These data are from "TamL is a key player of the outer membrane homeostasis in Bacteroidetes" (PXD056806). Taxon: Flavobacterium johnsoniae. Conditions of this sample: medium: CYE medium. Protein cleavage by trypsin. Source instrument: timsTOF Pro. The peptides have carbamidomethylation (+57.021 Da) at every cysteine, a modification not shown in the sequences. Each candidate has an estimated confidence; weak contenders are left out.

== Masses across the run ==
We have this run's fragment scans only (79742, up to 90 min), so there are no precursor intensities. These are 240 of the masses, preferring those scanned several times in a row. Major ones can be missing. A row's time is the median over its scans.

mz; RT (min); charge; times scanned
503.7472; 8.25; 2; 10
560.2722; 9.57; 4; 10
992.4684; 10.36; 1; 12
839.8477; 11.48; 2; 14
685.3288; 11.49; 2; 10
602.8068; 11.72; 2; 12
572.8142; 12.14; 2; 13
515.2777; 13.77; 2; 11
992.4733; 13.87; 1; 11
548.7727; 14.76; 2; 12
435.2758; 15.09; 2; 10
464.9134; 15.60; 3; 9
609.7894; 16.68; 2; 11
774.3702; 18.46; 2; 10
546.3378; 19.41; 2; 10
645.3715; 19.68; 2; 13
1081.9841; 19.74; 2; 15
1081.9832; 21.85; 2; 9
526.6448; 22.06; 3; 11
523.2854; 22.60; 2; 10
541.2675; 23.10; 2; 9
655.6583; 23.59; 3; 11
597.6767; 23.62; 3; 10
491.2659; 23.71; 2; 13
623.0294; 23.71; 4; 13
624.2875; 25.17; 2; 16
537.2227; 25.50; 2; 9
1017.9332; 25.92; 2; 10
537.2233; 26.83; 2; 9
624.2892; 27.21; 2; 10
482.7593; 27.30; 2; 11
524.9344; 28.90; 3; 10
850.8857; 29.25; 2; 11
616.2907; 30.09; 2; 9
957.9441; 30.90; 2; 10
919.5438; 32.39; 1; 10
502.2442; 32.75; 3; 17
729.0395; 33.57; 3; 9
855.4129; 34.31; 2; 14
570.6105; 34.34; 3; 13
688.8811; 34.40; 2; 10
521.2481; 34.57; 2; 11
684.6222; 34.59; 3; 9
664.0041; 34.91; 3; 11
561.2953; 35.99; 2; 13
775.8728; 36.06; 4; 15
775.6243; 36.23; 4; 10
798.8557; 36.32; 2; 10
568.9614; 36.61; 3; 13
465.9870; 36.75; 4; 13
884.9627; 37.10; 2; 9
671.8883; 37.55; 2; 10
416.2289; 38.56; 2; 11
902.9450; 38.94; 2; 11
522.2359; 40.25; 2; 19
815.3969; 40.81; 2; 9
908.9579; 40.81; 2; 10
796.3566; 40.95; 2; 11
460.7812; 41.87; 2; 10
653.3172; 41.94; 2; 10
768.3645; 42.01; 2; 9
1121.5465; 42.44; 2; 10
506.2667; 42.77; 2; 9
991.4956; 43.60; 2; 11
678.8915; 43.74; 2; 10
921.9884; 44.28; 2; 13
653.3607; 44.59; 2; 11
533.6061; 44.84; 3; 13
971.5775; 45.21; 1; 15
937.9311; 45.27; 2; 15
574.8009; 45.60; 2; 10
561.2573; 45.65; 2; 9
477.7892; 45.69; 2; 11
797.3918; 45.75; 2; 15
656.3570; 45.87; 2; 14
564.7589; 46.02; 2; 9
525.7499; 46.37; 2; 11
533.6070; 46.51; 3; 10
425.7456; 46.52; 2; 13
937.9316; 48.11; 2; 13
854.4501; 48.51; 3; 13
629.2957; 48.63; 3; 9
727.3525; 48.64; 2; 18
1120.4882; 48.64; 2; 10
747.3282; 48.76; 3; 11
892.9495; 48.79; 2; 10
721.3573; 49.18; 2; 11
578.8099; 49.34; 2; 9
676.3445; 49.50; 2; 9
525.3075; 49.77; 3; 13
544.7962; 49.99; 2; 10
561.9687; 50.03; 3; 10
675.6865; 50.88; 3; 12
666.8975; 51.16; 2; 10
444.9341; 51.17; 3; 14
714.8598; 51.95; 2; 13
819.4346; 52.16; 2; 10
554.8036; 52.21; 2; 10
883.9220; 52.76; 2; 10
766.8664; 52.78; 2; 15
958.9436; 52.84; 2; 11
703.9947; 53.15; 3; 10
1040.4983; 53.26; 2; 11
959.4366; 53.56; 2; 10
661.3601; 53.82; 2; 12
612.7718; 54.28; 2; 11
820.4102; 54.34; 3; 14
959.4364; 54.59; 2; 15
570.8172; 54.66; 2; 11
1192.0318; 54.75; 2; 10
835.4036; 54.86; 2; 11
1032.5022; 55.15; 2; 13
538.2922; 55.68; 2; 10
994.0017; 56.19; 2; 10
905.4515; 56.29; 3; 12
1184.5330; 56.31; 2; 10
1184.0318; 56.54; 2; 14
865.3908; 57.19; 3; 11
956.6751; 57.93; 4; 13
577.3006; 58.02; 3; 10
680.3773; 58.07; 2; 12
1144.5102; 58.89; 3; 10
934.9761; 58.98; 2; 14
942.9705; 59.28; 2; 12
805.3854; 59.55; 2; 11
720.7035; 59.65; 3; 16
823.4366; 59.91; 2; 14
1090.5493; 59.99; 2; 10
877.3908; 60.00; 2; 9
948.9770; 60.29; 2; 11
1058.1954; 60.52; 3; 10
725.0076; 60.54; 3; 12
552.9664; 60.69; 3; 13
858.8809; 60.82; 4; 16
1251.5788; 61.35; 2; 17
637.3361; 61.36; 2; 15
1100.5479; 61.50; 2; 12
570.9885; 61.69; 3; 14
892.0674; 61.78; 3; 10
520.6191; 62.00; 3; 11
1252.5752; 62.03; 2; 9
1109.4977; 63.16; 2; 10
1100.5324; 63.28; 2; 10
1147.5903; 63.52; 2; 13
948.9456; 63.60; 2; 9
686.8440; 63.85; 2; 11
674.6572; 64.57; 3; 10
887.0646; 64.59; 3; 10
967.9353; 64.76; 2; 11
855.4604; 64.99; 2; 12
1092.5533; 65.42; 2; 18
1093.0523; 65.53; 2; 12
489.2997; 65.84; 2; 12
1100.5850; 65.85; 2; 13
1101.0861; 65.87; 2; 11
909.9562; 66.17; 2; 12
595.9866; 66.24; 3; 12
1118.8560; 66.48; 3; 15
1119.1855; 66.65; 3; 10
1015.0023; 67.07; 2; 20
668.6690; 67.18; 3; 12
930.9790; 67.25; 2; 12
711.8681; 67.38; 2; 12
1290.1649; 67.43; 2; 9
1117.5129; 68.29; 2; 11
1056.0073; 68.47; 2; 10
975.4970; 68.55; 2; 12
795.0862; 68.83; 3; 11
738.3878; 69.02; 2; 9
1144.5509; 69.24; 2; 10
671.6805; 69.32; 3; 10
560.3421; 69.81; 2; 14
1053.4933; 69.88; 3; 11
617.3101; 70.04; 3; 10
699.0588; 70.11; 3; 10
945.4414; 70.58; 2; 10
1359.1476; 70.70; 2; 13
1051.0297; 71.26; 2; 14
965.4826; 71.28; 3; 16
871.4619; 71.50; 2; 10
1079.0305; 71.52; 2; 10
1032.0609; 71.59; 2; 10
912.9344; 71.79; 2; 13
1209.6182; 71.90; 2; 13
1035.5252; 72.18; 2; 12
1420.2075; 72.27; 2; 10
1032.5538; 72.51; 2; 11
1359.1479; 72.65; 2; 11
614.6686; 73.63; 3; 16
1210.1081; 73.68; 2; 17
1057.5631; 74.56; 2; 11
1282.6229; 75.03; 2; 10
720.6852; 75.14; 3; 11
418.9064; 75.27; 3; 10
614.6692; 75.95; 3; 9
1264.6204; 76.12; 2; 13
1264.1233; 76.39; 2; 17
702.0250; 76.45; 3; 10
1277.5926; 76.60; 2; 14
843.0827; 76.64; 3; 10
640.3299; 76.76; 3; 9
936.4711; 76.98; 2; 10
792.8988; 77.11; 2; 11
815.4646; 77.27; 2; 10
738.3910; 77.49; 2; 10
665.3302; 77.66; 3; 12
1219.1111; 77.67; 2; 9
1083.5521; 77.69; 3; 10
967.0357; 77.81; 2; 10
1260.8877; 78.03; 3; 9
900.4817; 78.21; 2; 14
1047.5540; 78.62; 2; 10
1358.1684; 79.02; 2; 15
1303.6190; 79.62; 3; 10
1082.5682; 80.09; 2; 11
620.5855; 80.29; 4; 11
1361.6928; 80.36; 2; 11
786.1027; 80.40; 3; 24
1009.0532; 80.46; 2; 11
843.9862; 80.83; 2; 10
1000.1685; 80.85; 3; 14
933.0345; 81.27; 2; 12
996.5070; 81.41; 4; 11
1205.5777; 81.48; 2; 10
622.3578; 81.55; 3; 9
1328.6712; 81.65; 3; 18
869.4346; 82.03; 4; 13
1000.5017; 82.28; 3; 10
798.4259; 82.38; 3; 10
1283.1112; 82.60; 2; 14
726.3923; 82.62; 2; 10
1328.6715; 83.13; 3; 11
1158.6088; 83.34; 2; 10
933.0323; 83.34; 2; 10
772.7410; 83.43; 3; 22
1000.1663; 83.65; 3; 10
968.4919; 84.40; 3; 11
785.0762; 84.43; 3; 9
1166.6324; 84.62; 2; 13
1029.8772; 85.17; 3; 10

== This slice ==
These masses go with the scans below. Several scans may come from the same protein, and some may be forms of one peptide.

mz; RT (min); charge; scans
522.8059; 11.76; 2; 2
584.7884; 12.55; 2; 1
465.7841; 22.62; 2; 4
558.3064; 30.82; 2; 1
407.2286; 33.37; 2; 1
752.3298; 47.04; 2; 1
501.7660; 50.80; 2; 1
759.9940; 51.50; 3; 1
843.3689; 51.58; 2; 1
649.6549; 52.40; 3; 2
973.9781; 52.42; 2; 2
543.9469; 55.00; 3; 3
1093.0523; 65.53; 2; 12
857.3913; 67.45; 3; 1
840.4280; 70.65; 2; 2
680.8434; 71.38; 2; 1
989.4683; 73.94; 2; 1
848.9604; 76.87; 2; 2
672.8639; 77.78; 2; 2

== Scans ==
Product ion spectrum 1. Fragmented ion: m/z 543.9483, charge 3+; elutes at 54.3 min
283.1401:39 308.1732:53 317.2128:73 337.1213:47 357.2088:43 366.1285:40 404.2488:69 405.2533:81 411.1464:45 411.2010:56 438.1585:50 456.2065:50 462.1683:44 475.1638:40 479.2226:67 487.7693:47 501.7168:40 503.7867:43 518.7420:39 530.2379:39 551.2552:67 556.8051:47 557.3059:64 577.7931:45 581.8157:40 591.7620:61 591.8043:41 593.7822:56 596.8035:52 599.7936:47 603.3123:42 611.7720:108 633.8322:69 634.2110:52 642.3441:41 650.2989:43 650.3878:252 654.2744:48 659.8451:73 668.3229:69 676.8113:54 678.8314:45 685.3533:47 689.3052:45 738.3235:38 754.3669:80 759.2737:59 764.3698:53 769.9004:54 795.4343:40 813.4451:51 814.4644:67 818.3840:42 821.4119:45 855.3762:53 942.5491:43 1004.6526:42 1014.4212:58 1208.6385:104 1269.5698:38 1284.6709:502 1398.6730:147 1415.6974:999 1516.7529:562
Candidate peptides:
  LTMGDGNKYFVSVAK 99%
From: Uncharacterized protein (SAMN05444388_102622, A0A1M5JNG4)
Peak annotations:
  317.2128 y3
  404.2488 y4
  556.8051 y10^2
  557.3059 y10^2 13C
  633.8322 y12-18^2
  650.3878 y6
  689.3052 b7
  795.4343 y7-18
  813.4451 y7
  1284.6709 y12
  1398.6730 y13-17
  1415.6974 y13
  1516.7529 y14

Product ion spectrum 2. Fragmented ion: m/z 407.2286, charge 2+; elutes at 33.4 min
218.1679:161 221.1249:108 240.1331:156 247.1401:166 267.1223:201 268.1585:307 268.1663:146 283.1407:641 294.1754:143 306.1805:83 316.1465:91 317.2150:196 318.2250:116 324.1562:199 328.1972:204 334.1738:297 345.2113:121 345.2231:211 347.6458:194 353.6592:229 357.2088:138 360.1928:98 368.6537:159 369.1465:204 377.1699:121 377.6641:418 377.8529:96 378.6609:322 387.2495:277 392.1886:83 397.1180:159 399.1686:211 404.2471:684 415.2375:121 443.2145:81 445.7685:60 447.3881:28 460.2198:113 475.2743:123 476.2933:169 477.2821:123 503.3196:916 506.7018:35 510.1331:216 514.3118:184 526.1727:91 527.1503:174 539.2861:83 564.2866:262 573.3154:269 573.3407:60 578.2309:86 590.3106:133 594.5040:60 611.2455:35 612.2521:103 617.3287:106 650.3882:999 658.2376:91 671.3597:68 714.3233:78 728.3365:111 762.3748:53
Compared with scan 1, the neutral mass is about 816.38 Da lighter. Recurring here: scan 1's y3, y4 and y6.
Candidate peptides:
  YFVSVAK 95%
From: Uncharacterized protein (SAMN05444388_102622, A0A1M5JNG4)
Peak annotations:
  283.1407 a2
  317.2150 y3
  334.1738 int(FVS)
  404.2471 y4
  503.3196 y5
  650.3882 y6

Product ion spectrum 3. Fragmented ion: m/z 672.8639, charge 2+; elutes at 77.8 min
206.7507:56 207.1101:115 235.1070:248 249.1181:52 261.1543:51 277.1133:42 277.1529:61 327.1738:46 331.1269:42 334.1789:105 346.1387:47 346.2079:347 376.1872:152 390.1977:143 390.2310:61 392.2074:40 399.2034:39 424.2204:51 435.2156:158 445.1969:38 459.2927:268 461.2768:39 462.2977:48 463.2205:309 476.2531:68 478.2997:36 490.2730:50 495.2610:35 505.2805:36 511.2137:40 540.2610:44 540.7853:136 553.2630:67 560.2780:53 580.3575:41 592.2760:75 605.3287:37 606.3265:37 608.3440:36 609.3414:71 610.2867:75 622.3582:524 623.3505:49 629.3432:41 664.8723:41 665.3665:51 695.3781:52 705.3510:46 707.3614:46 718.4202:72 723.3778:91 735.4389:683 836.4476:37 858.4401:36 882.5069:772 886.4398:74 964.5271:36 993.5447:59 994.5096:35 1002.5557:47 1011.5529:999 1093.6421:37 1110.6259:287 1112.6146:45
Candidate peptides:
  SFVEFLYLAQK 99%
From: Tetratricopeptide repeat protein (Fjoh_0660, A5FM68)
Peak annotations:
  207.1101 a2
  235.1070 b2
  277.1529 int(LY)
  334.1789 b3
  346.2079 y3
  376.1872 int(FVE)
  424.2204 int(FLY)
  459.2927 y4
  461.2768 int(LYLA)
  463.2205 b4
  476.2531 int(YLAQ)
  553.2630 int(EFLY)
  592.2760 b5-18
  605.3287 y5-17
  610.2867 b5
  622.3582 y5
  629.3432 y10^2
  695.3781 a6
  705.3510 b6-18
  718.4202 y6-17
  723.3778 b6
  735.4389 y6
  858.4401 a7
  882.5069 y7
  886.4398 b7
  993.5447 y8-18
  994.5096 y8-17
  1011.5529 y8
  1110.6259 y9

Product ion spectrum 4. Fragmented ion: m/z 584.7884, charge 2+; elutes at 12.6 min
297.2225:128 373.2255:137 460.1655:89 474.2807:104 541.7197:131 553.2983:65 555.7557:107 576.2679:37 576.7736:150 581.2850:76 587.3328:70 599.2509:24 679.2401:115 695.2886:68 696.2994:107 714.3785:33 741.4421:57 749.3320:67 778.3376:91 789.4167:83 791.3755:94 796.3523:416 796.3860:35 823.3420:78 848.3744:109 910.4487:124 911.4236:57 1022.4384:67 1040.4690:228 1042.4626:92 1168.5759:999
Candidate peptides:
  KMITDCSVSK 90%
From: Tetratricopeptide repeat protein (Fjoh_0660, A5FM68)
Peak annotations:
  373.2255 b3
  474.2807 b4
  576.2679 prec-17^2
  749.3320 b6
  778.3376 y7-18
  796.3523 y7
  1040.4690 y9
  1168.5759 prec

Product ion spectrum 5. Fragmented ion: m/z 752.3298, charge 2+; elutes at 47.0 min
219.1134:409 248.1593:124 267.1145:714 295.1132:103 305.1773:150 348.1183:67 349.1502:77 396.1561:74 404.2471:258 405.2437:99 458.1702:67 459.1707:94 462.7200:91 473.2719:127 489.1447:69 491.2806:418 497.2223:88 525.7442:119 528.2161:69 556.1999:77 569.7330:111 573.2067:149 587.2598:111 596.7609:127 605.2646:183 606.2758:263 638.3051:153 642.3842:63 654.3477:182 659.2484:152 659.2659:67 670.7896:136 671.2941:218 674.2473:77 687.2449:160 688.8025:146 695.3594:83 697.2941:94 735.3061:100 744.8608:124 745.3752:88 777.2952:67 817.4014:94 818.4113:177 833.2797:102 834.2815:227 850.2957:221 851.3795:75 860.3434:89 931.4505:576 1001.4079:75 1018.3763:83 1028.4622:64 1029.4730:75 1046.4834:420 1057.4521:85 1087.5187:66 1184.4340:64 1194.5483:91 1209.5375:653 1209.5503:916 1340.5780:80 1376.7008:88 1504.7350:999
Candidate peptides:
  YMYDNYYSVGTK 99%
From: GldK (gldK, Q5EGM5)
Peak annotations:
  248.1593 y2
  267.1145 a2
  295.1132 b2
  305.1773 y3
  404.2471 y4
  458.1702 b3
  473.2719 y5-18
  491.2806 y5
  556.1999 int(YDNY)
  573.2067 b4
  596.7609 y10-17^2
  605.2646 y10^2
  654.3477 y6
  659.2484 a5
  670.7896 y11^2
  671.2941 y11^2 13C
  687.2449 b5
  817.4014 y7
  833.2797 b6-17
  850.2957 b6
  931.4505 y8
  1028.4622 y9-18
  1029.4730 y9-18 13C
  1046.4834 y9
  1209.5375 y10
  1340.5780 y11

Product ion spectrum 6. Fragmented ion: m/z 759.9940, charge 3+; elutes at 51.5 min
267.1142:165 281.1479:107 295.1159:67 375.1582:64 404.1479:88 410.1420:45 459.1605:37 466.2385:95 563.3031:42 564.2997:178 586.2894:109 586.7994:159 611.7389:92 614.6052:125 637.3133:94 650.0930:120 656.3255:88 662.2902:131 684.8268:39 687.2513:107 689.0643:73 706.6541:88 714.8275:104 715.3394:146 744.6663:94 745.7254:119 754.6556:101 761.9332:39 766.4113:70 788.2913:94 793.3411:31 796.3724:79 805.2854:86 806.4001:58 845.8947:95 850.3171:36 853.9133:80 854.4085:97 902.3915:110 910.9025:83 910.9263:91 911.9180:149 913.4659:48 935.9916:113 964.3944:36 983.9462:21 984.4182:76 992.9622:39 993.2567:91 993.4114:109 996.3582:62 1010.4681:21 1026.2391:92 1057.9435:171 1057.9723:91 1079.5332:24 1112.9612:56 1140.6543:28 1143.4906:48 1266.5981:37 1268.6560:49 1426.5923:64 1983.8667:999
Against scan 5, this peptide measures about 774.32 Da heavier. The peaks in common include that scan's b2 and b5. Moved by the same mass: scan 5's y10 to 1983.8667 (y17 here).
Candidate peptides:
  YMYDNYYSVGTKDDPYAGR 99%
From: GldK (gldK, Q5EGM5)
Peak annotations:
  267.1142 a2
  295.1159 b2
  410.1420 int(MYD)
  466.2385 y4
  563.3031 y5
  687.2513 b5
  714.8275 y13^2
  793.3411 y7
  796.3724 y14^2
  850.3171 b6
  902.3915 y16-17^2
  910.9025 y16^2
  996.3582 b7-17
  1057.9723 y18^2
  1079.5332 y10
  1983.8667 y17

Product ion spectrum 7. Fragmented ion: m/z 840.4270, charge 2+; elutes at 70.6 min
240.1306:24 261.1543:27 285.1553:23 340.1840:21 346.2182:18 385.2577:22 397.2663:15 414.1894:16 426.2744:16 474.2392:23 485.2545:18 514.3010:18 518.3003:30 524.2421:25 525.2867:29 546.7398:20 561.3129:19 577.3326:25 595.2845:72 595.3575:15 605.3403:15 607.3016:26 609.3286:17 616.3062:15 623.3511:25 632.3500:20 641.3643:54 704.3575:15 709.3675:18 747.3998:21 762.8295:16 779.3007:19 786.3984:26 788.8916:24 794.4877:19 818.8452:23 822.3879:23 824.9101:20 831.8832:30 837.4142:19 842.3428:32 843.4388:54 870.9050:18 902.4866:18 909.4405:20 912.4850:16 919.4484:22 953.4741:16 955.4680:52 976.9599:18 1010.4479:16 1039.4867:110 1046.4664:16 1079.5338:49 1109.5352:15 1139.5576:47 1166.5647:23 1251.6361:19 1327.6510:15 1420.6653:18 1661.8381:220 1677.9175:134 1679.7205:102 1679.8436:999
Candidate peptides:
  EKGNLVMAEIFGESR 90%
From: Tetratricopeptide repeat protein (Fjoh_0660, A5FM68)
Peak annotations:
  240.1306 b2-18
  595.2845 y5
  623.3511 b6-18
  641.3643 b6
  837.4142 y7
  843.4388 b8
  955.4680 b9-17
  1039.4867 y9
  1251.6361 y11
  1679.8436 prec

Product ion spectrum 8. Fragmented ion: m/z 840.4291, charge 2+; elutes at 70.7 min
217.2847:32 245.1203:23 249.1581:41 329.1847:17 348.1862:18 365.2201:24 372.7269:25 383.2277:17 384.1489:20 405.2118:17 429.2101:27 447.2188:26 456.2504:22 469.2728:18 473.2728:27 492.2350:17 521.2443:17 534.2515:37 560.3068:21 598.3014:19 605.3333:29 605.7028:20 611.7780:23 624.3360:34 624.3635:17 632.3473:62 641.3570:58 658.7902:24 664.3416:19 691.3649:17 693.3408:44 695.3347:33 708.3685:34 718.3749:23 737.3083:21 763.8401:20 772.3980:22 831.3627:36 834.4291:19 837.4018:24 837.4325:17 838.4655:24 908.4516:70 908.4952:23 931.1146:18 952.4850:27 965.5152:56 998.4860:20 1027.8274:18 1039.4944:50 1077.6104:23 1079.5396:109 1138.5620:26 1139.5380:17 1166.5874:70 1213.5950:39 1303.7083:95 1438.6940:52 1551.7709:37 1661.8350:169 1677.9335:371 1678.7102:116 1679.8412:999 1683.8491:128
Same precursor as scan 7 and at about the same time. Recurring here: scan 7's b6, y7 and y9.
Candidate peptides:
  EKGNLVMAEIFGESR 85%
From: Tetratricopeptide repeat protein (Fjoh_0660, A5FM68)
Peak annotations:
  245.1203 y2-17
  429.2101 b4
  624.3360 b6-17
  641.3570 b6
  708.3685 y6
  772.3980 b7
  837.4018 y7
  908.4516 y8
  1039.4944 y9
  1138.5620 y10
  1679.8412 prec

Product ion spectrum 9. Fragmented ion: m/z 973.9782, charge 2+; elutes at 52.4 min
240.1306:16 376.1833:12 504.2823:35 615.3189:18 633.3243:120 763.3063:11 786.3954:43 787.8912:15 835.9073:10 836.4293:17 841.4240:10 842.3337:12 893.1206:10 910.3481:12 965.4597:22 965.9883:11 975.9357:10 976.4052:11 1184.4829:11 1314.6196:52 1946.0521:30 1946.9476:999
Candidate peptides:
  FEVKEPGEGSTAYTYIR 90%
From: Uncharacterized protein (SAMN05444388_102622, A0A1M5JNG4)
Peak annotations:
  376.1833 b3
  504.2823 b4
  615.3189 b5-18
  633.3243 b5
  786.3954 y14^2
  835.9073 y15^2
  965.4597 prec-17^2
  1314.6196 y12
  1946.9476 prec

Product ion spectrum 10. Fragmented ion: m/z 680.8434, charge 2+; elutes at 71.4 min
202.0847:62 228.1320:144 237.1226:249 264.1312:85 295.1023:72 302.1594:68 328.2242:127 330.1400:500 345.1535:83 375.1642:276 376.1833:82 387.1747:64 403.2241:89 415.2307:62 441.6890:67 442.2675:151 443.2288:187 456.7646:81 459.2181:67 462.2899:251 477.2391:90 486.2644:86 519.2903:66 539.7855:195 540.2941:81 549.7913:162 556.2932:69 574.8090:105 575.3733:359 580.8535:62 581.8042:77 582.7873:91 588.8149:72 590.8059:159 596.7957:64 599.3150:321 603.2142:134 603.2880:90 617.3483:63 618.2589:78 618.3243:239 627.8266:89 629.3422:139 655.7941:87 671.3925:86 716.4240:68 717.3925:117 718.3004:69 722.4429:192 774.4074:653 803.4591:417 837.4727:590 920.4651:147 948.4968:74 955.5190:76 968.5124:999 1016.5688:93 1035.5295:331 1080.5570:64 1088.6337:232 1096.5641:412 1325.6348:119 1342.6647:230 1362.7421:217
Candidate peptides:
  YTQMDFLTTIK 99%
From: Tetratricopeptide repeat protein (Fjoh_0660, A5FM68)
Peak annotations:
  237.1226 a2
  375.1642 b3-18
  376.1833 int(DFL)
  462.2899 y4
  539.7855 y9-18^2
  575.3733 y5
  590.8059 y10-17^2
  599.3150 y10^2
  722.4429 y6
  837.4727 y7
  968.5124 y8
  1096.5641 y9

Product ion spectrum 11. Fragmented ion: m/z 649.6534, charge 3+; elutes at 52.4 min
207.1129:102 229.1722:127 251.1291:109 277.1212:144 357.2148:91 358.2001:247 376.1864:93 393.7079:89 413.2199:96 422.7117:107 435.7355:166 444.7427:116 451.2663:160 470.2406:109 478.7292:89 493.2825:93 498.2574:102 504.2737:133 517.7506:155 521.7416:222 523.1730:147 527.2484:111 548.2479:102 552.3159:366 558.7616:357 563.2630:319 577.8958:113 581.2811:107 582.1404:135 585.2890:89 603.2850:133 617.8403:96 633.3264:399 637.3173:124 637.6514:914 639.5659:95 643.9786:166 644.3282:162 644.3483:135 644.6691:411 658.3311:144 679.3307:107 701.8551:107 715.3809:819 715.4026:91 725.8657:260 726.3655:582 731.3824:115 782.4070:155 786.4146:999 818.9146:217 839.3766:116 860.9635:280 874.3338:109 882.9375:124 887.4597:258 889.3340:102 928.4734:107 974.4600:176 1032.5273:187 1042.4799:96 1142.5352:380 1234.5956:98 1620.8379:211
Same neutral mass as scan 9, in a different charge state and at about the same time. The peaks in common include that scan's b3, b4 and b5.
Candidate peptides:
  FEVKEPGEGSTAYTYIR 99%
From: Uncharacterized protein (SAMN05444388_102622, A0A1M5JNG4)
Peak annotations:
  277.1212 b2
  357.2148 int(EVK)
  376.1864 b3
  393.7079 y6^2
  451.2663 y3
  478.7292 b9-17^2
  504.2737 b4
  521.7416 b10-18^2
  552.3159 y4
  581.2811 b11^2
  633.3264 b5
  643.9786 prec-17^3
  715.3809 y5
  786.4146 y6
  887.4597 y7
  1042.4799 b10-18
  1142.5352 y10-18

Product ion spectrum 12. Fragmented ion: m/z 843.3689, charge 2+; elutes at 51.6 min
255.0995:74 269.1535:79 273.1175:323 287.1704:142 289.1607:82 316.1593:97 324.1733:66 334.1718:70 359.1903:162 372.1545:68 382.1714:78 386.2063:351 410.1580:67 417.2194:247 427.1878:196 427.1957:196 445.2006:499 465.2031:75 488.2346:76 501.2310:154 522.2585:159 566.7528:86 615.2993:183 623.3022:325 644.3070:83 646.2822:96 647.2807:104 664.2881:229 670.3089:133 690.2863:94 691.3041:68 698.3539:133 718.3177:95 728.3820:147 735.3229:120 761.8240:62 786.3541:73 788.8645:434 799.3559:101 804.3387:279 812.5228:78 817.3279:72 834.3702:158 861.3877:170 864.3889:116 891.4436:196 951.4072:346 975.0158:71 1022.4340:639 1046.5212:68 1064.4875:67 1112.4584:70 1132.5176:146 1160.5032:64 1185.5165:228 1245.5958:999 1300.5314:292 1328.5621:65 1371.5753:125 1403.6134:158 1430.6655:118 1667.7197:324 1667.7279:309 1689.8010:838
Candidate peptides:
  GGSIADYAFNDSEPDK 99%
From: GldK (gldK, Q5EGM5)
Peak annotations:
  359.1903 y3
  386.2063 b5
  488.2346 y4
  501.2310 b6
  646.2822 b7-18
  664.2881 b7
  690.2863 y6
  735.3229 b8
  786.3541 y14^2
  804.3387 y7
  834.3702 prec-18^2
  864.3889 b9-18
  951.4072 y8
  1022.4340 y9
  1185.5165 y10
  1300.5314 y11
  1371.5753 y12

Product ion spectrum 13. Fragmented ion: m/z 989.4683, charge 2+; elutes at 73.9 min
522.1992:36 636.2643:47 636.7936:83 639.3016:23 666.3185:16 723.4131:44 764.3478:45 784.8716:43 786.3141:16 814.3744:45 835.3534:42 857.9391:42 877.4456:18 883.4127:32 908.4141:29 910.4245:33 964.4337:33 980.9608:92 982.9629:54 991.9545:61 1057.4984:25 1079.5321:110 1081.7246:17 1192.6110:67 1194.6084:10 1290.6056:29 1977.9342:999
Candidate peptides:
  YTQMDFLTTIKDMQDK 90%
From: Tetratricopeptide repeat protein (Fjoh_0660, A5FM68)
Peak annotations:
  522.1992 int(QMDF)
  636.2643 y5
  764.3478 y6
  784.8716 y13-17^2
  786.3141 b6
  877.4456 y7
  980.9608 prec-17^2
  1079.5321 y9
  1192.6110 y10

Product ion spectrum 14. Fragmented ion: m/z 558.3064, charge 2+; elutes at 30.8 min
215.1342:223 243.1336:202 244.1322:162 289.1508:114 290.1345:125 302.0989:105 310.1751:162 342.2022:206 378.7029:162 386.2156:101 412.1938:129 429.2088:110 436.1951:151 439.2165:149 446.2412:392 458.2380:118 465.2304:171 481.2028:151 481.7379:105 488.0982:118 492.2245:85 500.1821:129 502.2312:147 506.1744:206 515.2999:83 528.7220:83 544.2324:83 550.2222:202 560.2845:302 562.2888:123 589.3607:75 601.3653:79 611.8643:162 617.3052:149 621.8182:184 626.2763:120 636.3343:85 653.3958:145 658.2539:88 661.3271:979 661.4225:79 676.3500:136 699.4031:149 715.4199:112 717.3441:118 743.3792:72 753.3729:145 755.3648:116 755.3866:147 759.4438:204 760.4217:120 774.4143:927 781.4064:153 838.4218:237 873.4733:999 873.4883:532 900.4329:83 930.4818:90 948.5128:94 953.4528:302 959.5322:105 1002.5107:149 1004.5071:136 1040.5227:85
Candidate peptides:
  IEVITNPSSR 99%
From: TonB-dependent receptor (Fjoh_4493, A5FBD0)
Peak annotations:
  243.1336 b2
  342.2022 b3
  378.7029 y7-18^2
  429.2088 y4-17
  446.2412 y4
  560.2845 y5
  661.3271 y6
  774.4143 y7
  873.4733 y8
  1002.5107 y9

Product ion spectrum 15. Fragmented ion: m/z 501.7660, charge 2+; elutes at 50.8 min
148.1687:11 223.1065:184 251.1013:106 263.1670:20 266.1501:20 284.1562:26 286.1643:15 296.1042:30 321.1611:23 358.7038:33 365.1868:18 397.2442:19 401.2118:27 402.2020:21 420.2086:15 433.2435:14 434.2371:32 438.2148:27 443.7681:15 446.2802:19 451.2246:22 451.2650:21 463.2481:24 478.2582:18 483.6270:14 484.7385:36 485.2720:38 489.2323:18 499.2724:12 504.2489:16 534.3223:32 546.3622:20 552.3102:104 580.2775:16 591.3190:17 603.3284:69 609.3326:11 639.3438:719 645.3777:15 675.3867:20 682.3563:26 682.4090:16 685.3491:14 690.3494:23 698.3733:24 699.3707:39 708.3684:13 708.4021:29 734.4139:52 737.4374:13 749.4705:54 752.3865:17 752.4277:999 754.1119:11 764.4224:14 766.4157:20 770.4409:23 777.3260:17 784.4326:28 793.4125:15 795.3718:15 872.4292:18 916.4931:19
Candidate peptides:
  SYLSTLYR 99%
From: Tetratricopeptide repeat protein (Fjoh_0660, A5FM68)
Peak annotations:
  223.1065 a2
  251.1013 b2
  434.2371 y3-17
  451.2650 y3
  552.3102 y4
  639.3438 y5
  734.4139 y6-18
  752.4277 y6

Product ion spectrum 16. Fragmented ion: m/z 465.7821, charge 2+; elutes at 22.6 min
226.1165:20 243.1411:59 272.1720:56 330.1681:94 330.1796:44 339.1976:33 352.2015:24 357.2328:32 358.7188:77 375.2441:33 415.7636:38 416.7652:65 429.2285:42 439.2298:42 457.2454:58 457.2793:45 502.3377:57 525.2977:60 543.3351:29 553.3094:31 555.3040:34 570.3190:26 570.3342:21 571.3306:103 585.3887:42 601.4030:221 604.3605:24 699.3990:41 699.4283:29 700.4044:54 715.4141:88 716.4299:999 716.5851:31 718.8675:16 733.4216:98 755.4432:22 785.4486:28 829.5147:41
Candidate peptides:
  TIDVNKLK 98%
From: GldK (gldK, Q5EGM5)
Peak annotations:
  330.1681 b3
  358.7188 y6^2
  502.3377 y4
  601.4030 y5
  699.3990 y6-17
  716.4299 y6
  829.5147 y7

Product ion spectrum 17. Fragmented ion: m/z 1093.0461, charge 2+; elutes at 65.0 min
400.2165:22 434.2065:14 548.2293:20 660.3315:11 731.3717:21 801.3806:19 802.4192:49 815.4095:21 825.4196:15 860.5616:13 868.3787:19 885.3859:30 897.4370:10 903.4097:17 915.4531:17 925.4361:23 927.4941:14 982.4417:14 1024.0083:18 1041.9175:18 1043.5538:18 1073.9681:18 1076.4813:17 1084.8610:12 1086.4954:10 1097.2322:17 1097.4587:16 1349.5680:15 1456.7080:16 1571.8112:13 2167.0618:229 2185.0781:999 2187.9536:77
Candidate peptides:
  QSGLTQNNALDQIAADQIER 60%
From: TonB-dependent receptor (Fjoh_4493, A5FBD0), if the peptide is right
Peak annotations:
  400.2165 y3-17
  660.3315 y5
  731.3717 y6
  802.4192 y7
  1043.5538 y9
  2185.0781 prec

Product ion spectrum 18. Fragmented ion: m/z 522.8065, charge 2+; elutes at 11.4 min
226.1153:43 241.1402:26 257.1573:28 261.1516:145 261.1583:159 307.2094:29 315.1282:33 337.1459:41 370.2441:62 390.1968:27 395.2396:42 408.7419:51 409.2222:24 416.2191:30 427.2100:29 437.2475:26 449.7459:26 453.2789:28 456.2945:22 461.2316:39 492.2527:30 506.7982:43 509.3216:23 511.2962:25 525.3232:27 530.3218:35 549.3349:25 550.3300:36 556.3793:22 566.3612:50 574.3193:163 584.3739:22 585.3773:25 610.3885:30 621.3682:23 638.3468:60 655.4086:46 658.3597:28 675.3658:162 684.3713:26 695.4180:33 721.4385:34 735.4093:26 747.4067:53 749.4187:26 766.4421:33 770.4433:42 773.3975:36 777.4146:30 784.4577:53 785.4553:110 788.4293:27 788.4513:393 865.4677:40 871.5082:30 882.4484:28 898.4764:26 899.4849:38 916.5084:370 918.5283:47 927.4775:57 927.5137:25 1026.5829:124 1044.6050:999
Candidate peptides:
  KQLTIAENK 99%
From: Tetratricopeptide repeat protein (Fjoh_0660, A5FM68)
Peak annotations:
  257.1573 b2
  261.1583 y2
  315.1282 int(AEN)
  370.2441 b3
  390.1968 y3
  449.7459 b8^2
  453.2789 b4-18
  461.2316 y4
  556.3793 a5
  566.3612 b5-18
  574.3193 y5
  584.3739 b5
  655.4086 b6
  675.3658 y6
  766.4421 b7-18
  770.4433 y7-18
  784.4577 b7
  788.4513 y7
  899.4849 y8-17
  916.5084 y8
  1044.6050 prec

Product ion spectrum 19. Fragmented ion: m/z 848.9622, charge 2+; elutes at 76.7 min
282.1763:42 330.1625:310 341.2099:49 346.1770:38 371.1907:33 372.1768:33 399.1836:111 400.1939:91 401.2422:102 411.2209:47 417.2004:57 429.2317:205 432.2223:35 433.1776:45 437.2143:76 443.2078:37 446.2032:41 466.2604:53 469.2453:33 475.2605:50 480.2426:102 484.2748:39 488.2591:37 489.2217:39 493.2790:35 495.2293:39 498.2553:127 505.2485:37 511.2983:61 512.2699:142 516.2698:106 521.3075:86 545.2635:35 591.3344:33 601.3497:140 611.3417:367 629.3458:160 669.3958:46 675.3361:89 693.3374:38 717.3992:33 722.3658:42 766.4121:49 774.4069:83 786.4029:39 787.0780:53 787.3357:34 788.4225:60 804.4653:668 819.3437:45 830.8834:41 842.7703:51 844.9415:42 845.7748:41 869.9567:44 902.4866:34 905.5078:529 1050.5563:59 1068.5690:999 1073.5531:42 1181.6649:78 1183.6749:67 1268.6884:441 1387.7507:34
Candidate peptides:
  TDLVSLYTPQLATFK 99%
From: Uncharacterized protein (SAMN05444388_102622, A0A1M5JNG4)
Peak annotations:
  330.1625 b3
  401.2422 a4
  411.2209 b4-18
  429.2317 b4
  466.2604 y4
  498.2553 b5-18
  516.2698 b5
  591.3344 y10^2
  611.3417 b6-18
  629.3458 b6
  774.4069 b7-18
  804.4653 y7
  905.5078 y8
  1050.5563 y9-18
  1068.5690 y9
  1181.6649 y10
  1268.6884 y11

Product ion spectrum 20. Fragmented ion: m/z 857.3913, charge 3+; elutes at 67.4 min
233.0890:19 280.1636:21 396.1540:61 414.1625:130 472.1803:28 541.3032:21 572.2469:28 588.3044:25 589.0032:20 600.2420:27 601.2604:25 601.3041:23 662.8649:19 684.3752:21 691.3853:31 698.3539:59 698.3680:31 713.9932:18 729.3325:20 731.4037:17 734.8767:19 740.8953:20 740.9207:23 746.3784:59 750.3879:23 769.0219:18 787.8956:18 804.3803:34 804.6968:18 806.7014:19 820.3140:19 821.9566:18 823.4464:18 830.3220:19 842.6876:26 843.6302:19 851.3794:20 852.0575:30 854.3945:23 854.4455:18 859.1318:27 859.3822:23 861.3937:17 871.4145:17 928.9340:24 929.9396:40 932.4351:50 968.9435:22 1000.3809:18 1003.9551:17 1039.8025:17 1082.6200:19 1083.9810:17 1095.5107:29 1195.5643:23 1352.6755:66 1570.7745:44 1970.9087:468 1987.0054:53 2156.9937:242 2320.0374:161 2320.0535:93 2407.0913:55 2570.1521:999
Candidate peptides:
  YSYWNDGNAFYDDEKNLQSIK 90%
From: Tetratricopeptide repeat protein (Fjoh_0660, A5FM68)
Peak annotations:
  233.0890 b2-18
  396.1540 b3-18
  414.1625 b3
  572.2469 a4
  600.2420 b4
  851.3794 prec-18^3
  871.4145 y15^2
  928.9340 y16^2
  1000.3809 b8
  1352.6755 y11
  1570.7745 y13
  1970.9087 y17
  2156.9937 y18
  2320.0535 y19
  2407.0913 y20
  2570.1521 prec

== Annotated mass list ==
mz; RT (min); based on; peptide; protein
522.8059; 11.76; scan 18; KQLTIAENK; Tetratricopeptide repeat protein (A5FM68)
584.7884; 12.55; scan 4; KMITDCSVSK; Tetratricopeptide repeat protein (A5FM68)
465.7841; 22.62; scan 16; TIDVNKLK; gldK
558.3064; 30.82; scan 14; IEVITNPSSR; TonB-dependent receptor (A5FBD0)
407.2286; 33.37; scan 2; YFVSVAK; Uncharacterized protein (A0A1M5JNG4)
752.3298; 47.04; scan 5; YMYDNYYSVGTK; gldK
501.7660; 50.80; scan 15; SYLSTLYR; Tetratricopeptide repeat protein (A5FM68)
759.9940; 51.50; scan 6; YMYDNYYSVGTKDDPYAGR; gldK
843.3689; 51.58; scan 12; GGSIADYAFNDSEPDK; gldK
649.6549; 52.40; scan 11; FEVKEPGEGSTAYTYIR; Uncharacterized protein (A0A1M5JNG4)
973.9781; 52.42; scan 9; FEVKEPGEGSTAYTYIR; Uncharacterized protein (A0A1M5JNG4)
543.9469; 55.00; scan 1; LTMGDGNKYFVSVAK; Uncharacterized protein (A0A1M5JNG4)
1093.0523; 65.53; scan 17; QSGLTQNNALDQIAADQIER (uncertain); TonB-dependent receptor (A5FBD0), if the peptide is right
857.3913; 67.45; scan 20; YSYWNDGNAFYDDEKNLQSIK; Tetratricopeptide repeat protein (A5FM68)
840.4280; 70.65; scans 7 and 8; EKGNLVMAEIFGESR; Tetratricopeptide repeat protein (A5FM68)
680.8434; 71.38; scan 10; YTQMDFLTTIK; Tetratricopeptide repeat protein (A5FM68)
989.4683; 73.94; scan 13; YTQMDFLTTIKDMQDK; Tetratricopeptide repeat protein (A5FM68)
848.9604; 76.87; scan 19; TDLVSLYTPQLATFK; Uncharacterized protein (A0A1M5JNG4)
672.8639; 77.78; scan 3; SFVEFLYLAQK; Tetratricopeptide repeat protein (A5FM68)

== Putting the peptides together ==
- Scans 1, 2, 9, 11 and 19: 4 peptides of Uncharacterized protein (SAMN05444388_102622, A0A1M5JNG4). These scans cover residues 94-110, 143-157 and 192-206 of its 207 residues.
- Scans 3, 4, 7, 8, 10, 13, 15, 18 and 20: 8 peptides of Tetratricopeptide repeat protein (Fjoh_0660, A5FM68). These scans cover residues 154-164, 367-375, 497-540, 623-638 and 689-698 of its 786 residues.
- Scans 5, 6, 12 and 16: 4 peptides of GldK (gldK, Q5EGM5). These scans cover residues 122-137, 144-162 and 202-209 of its 464 residues.